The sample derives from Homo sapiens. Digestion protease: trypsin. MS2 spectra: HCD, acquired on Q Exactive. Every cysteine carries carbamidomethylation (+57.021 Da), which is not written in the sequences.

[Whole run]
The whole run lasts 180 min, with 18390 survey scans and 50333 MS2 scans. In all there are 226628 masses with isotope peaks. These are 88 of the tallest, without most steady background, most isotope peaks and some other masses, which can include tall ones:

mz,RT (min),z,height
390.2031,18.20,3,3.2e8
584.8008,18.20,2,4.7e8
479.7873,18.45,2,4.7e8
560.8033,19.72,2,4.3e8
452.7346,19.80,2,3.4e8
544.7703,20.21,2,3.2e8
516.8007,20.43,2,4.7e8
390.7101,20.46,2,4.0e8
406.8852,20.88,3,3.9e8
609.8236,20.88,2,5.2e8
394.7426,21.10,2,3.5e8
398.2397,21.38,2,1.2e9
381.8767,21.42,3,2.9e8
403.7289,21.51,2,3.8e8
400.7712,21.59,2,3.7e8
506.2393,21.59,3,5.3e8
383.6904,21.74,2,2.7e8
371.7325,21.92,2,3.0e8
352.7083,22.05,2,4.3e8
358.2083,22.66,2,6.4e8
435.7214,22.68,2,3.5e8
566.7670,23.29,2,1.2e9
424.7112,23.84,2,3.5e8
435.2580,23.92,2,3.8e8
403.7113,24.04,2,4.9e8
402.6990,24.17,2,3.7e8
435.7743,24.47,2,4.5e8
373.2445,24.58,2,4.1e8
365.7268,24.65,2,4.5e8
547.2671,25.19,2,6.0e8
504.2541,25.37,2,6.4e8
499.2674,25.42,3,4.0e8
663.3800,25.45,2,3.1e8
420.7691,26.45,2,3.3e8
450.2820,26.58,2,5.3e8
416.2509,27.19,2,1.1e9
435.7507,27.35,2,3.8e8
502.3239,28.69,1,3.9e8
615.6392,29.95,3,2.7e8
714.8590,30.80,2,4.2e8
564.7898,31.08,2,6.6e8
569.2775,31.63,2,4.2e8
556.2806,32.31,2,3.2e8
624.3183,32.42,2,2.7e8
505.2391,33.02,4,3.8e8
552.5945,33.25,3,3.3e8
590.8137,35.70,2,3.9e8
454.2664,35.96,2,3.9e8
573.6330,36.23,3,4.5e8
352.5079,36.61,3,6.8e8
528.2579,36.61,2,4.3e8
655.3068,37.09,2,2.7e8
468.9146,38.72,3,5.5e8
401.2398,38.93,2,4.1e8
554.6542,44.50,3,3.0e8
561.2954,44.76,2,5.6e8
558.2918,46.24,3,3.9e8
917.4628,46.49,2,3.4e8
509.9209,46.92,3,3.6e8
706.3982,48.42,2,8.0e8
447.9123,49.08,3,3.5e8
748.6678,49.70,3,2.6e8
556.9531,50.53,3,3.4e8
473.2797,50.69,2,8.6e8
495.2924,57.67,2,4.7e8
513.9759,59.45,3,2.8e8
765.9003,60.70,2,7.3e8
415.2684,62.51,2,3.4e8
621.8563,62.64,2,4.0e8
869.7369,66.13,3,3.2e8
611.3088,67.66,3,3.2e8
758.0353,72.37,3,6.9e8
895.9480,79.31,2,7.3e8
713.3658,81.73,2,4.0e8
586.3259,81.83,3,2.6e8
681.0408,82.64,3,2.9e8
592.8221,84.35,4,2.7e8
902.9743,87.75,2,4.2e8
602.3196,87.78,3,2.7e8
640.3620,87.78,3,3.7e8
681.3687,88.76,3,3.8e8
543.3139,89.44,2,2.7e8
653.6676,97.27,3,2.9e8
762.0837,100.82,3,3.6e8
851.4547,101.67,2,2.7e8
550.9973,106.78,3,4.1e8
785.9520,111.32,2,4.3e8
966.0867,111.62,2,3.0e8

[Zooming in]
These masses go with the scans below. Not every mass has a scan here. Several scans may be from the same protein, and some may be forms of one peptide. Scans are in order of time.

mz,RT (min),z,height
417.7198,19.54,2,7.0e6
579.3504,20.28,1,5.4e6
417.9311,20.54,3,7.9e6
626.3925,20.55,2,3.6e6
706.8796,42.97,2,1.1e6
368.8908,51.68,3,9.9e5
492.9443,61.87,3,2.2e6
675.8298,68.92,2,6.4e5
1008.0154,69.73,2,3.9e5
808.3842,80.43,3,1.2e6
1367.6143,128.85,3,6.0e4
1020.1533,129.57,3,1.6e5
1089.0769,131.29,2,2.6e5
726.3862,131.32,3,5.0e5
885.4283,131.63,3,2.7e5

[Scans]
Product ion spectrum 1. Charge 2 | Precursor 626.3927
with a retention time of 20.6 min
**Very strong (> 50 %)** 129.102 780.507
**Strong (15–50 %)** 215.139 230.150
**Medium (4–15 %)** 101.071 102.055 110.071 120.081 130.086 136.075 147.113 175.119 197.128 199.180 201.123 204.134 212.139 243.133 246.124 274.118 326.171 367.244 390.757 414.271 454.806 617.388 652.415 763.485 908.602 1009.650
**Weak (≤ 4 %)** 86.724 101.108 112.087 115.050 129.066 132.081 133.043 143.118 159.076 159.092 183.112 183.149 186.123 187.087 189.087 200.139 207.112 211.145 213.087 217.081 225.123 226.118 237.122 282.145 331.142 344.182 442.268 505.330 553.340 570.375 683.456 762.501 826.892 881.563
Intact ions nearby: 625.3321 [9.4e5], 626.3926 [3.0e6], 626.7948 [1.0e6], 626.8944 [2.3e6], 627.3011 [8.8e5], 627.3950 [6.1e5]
Explained peaks:
147.113	y1
204.134	y2
414.271	y4
570.375	y5
683.456	y6
780.507	y7
390.757	y7 2+
908.602	y8
454.806	y8 2+
1009.650	y9
505.330	y9 2+
243.133	b2
344.182	b3
553.340	b10 2+
129.102	y1-H2O
130.086	y1-NH3
186.123	y2-H2O
763.485	y7-NH3
225.123	b2-H2O
326.171	b3-H2O
102.055	a1
215.139	a2
617.388	prec-H2O 2+
183.149	internal PL-CO
211.145	internal PL
212.139	internal TK-H2O
230.150	internal TK
367.244	internal PLR
101.108	K immonium
112.087	R-NH3 immonium
Sequences that fit:
1) EITKPLRPLGK (confidence 0.99)
From: Eukaryotic translation initiation factor 4 gamma 1 (EIF4G1, Q04637)

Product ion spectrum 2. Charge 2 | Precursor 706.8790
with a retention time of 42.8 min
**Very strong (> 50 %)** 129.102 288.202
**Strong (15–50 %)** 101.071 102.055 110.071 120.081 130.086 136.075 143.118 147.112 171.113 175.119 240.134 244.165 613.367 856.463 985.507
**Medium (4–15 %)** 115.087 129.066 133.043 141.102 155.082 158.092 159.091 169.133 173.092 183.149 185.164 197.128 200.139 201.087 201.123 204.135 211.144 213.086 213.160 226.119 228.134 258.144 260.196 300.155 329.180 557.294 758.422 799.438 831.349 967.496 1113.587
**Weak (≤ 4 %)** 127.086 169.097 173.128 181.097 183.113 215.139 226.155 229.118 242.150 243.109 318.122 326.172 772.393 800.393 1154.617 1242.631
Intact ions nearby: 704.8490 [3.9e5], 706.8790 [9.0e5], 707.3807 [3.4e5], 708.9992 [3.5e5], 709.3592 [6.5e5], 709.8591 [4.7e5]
Explained peaks:
175.119	y1
288.202	y2
613.367	y5
799.438	y6
856.463	y7
985.507	y8
1113.587	y9
1242.631	y10
171.113	b2
300.155	b3
557.294	b5
800.393	b7
158.092	y1-NH3
967.496	y8-H2O
143.118	a2
772.393	a7
173.092	internal AE-CO
183.149	internal PL-CO
201.087	internal AE
201.123	internal LD-CO
211.144	internal PL
229.118	internal LD
240.134	internal EK-H2O
258.144	internal EK
326.172	internal PLD
329.180	internal AEK
102.055	E immonium
159.091	W immonium
Sequences that fit:
1) VAEKEGWPLDIR (confidence 0.99)
From: Aconitate hydratase, mitochondrial (ACO2, Q99798)

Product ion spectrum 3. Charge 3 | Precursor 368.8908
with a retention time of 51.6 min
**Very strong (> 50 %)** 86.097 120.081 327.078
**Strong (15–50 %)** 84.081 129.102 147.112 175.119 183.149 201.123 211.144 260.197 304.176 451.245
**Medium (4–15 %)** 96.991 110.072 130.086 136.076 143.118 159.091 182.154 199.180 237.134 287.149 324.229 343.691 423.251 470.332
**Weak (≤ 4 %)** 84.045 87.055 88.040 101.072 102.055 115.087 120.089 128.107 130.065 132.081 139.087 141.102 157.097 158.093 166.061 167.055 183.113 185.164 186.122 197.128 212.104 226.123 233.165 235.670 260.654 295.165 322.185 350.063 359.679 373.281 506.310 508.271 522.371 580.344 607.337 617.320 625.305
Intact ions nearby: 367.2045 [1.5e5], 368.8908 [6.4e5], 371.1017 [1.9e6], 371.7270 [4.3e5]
Explained peaks:
147.112	y1
260.197	y2
373.281	y3
470.332	y4
235.670	y4 2+
304.176	b2
451.245	b3
226.123	b3 2+
129.102	y1-H2O
130.086	y1-NH3
287.149	b2-NH3
617.320	b5-H2O
423.251	a3
183.149	internal PI-CO
211.144	internal PI
324.229	internal PIL
84.081	K-NH3 immonium
86.097	L/I immonium
120.081	F immonium
Sequences that fit:
1) FRFPSPILK (confidence 0.99)
From: Retinoblastoma-binding protein 5 (RBBP5, Q15291)

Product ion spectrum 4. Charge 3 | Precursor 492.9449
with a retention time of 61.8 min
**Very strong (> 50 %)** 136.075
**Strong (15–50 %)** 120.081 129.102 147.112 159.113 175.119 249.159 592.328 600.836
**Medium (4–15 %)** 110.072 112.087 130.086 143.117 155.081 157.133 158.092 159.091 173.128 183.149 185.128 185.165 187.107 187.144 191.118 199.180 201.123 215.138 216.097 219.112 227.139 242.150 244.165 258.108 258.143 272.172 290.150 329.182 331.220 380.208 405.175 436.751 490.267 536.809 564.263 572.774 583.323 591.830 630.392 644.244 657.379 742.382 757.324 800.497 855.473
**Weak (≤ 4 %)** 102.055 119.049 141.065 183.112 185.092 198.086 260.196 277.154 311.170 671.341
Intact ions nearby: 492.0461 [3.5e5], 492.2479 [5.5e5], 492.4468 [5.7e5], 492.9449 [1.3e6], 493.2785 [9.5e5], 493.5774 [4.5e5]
Explained peaks:
175.119	y1
331.220	y2
380.208	y6 2+
436.751	y7 2+
536.809	y9 2+
600.836	y10 2+
657.379	y11 2+
277.154	b2
158.092	y1-NH3
671.341	y5-NH3
742.382	y6-NH3
855.473	y7-NH3
591.830	y10-H2O 2+
592.328	y10-NH3 2+
249.159	a2
311.170	internal LQS-H2O
329.182	internal LQS
102.055	E immonium
112.087	R-NH3 immonium
136.075	Y immonium
Sequences that fit:
1) YLQSLLAEVERR (confidence 0.99)
From: Luc7-like protein 3 (LUC7L3, O95232)

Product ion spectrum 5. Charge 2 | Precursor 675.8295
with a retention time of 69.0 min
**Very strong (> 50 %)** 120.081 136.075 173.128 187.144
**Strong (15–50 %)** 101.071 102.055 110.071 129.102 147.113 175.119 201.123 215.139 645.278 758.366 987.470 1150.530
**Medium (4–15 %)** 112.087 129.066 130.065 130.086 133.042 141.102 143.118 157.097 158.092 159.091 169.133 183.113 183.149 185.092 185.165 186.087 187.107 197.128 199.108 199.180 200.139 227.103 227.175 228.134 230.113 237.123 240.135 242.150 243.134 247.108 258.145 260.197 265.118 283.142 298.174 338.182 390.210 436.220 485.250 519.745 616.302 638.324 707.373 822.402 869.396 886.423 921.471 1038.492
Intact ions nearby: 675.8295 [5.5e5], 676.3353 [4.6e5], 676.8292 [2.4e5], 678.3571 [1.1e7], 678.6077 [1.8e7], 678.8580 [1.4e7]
Explained peaks:
175.119	y1
338.182	y2
485.250	y3
645.278	y4
758.366	y5
886.423	y6
987.470	y7
1150.530	y8
201.123	b2
158.092	y1-NH3
869.396	y6-NH3
183.113	b2-H2O
173.128	a2
230.113	internal TQ
237.123	internal YT-CO
242.150	internal QL
247.108	internal YT-H2O
265.118	internal YT
101.071	Q immonium
112.087	R-NH3 immonium
120.081	F immonium
133.042	C(cam) immonium
136.075	Y immonium
Sequences that fit:
1) SLYTQLCFYR (confidence 0.99)
From: DNA polymerase alpha catalytic subunit (POLA1, P09884)

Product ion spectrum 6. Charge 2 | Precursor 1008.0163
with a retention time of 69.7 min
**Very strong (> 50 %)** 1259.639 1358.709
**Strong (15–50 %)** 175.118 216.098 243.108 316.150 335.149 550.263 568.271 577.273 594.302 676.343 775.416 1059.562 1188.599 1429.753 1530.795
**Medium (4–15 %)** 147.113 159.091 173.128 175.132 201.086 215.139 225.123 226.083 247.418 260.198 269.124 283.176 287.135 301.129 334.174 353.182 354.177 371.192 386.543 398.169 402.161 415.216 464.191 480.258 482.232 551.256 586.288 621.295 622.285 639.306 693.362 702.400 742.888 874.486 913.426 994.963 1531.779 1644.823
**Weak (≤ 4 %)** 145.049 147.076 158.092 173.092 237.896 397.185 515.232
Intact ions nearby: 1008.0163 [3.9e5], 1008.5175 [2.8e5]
Explained peaks:
175.118	y1
335.149	y2
464.191	y3
577.273	y4
676.343	y5
775.416	y6
874.486	y7
1059.562	y9
1188.599	y10
1259.639	y11
1358.709	y12
1429.753	y13
1530.795	y14
1644.823	y15
371.192	b3
586.288	b5
158.092	y1-NH3
225.123	b2-H2O
353.182	b3-H2O
568.271	b5-H2O
639.306	b6-H2O
215.139	a2
173.092	internal TA
201.086	internal AE
216.098	internal NT
243.108	internal QN
269.124	internal NTA-H2O
287.135	internal NTA
Sequences that fit:
1) ELQNTAVAEGQVVVLECR (confidence 0.99)
From: Palladin (PALLD, Q8WX93)

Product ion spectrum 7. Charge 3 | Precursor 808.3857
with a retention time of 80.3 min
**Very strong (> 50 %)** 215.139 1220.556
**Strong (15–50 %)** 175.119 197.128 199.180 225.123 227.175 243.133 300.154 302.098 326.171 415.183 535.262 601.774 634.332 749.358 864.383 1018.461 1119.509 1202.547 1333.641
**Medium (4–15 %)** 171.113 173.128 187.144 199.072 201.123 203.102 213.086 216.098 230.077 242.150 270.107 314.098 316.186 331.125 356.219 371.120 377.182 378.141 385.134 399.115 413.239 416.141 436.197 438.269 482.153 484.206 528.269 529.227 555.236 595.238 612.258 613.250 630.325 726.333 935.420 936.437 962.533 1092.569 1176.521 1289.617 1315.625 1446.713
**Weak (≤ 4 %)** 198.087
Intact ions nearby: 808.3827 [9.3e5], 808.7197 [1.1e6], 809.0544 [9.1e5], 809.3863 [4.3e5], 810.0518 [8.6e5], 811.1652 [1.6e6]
Explained peaks: no assignments
Sequences that fit: none found

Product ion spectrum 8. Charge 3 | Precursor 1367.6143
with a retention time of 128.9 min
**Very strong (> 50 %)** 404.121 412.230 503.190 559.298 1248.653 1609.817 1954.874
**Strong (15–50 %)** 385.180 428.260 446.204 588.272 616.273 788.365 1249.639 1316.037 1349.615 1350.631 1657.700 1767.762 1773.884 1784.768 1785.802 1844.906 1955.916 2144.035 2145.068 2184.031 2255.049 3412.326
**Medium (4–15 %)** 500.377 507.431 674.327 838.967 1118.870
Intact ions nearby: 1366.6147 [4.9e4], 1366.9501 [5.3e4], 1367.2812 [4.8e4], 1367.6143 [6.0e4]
Explained peaks: no assignments
Sequences that fit: no reliable match

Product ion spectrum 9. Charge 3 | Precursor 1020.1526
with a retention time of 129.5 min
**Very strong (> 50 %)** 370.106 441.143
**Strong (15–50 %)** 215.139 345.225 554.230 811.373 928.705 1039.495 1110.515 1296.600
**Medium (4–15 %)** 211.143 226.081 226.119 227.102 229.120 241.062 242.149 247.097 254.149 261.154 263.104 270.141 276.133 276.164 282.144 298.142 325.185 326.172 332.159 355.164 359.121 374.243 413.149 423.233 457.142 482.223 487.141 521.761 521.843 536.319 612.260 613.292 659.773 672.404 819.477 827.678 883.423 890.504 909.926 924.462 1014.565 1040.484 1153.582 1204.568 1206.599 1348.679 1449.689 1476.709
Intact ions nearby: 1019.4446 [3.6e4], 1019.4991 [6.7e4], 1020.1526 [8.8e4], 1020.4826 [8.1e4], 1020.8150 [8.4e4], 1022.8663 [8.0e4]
Explained peaks:
276.164	y2
423.233	y3
536.319	y4
326.172	y5 2+
811.373	y6
924.462	y7
1039.495	y8
1110.515	y9
1296.600	y10
282.144	b3
612.260	b6
1449.689	b13
1204.568	b21 2+
254.149	a3
Sequences that fit:
1) [Gln->pyro-Glu]-QGIENSPYVHLLDANQWADICDIFTR (confidence 0.90)
From: E3 ubiquitin-protein transferase RMND5A (RMND5A, Q9H871)

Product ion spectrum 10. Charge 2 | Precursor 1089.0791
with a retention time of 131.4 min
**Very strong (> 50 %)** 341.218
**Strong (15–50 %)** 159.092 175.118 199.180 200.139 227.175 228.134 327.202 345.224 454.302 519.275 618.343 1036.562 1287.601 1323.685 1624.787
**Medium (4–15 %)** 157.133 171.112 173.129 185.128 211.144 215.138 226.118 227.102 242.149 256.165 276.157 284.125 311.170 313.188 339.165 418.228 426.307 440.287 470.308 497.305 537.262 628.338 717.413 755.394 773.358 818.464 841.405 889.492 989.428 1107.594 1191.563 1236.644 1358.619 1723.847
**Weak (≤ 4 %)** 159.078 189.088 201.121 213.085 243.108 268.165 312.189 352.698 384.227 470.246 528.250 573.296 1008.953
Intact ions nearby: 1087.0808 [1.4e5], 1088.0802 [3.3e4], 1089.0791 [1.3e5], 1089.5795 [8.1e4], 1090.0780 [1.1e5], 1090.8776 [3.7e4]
Explained peaks:
276.157	y2
418.228	y4
519.275	y5
618.343	y6
717.413	y7
818.464	y8
889.492	y9
1036.562	y10
1107.594	y11
1236.644	y12
1323.685	y13
1624.787	y15
1723.847	y16
227.175	b2
341.218	b3
454.302	b4
199.180	a2
426.307	a4
173.129	internal TV-CO
200.139	internal IN-CO
201.121	internal TV
228.134	internal IN
327.202	internal NLV
440.287	internal INLV
159.092	W immonium
Sequences that fit:
1) LINLVDWSEAFATVVTAAEK (confidence 0.99)
From: Origin recognition complex subunit 3 (ORC3, Q9UBD5)

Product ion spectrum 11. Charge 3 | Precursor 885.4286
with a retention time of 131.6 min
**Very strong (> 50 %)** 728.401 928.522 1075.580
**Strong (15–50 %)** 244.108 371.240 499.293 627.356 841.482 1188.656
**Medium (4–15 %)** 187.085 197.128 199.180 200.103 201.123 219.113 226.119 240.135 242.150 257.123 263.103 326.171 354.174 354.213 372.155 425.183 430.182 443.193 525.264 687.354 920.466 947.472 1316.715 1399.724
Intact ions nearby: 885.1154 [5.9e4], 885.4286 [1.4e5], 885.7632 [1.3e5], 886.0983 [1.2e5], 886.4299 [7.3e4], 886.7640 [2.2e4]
Explained peaks:
371.240	y3
499.293	y4
627.356	y5
728.401	y6
841.482	y7
928.522	y8
1075.580	y9
1188.656	y10
1316.715	y11
244.108	b2
430.182	b3
354.213	y3-NH3
197.128	internal PV
200.103	internal AQ
201.123	internal SL
219.113	internal AF
257.123	internal QQ
354.174	internal QQP
Sequences that fit:
1) GWWDGQGAFDFAQIFSLTQQPVR (confidence 0.99)
From: Secernin-2 (SCRN2, Q96FV2)

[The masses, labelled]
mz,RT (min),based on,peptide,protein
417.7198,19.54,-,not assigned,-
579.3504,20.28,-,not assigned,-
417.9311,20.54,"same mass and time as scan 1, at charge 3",EITKPLRPLGK,EIF4G1
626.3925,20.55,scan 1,EITKPLRPLGK,EIF4G1
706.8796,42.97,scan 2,VAEKEGWPLDIR,ACO2
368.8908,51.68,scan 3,FRFPSPILK,RBBP5
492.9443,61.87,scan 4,YLQSLLAEVERR,LUC7L3
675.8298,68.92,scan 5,SLYTQLCFYR,POLA1
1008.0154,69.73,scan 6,ELQNTAVAEGQVVVLECR,PALLD
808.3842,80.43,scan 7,not assigned,-
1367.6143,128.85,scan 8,not assigned,-
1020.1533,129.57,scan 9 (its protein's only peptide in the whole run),[Gln->pyro-Glu]-QGIENSPYVHLLDANQWADICDIFTR,RMND5A (rests on one peptide)
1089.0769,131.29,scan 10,LINLVDWSEAFATVVTAAEK,ORC3
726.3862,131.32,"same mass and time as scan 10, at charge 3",LINLVDWSEAFATVVTAAEK,ORC3
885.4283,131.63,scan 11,GWWDGQGAFDFAQIFSLTQQPVR,SCRN2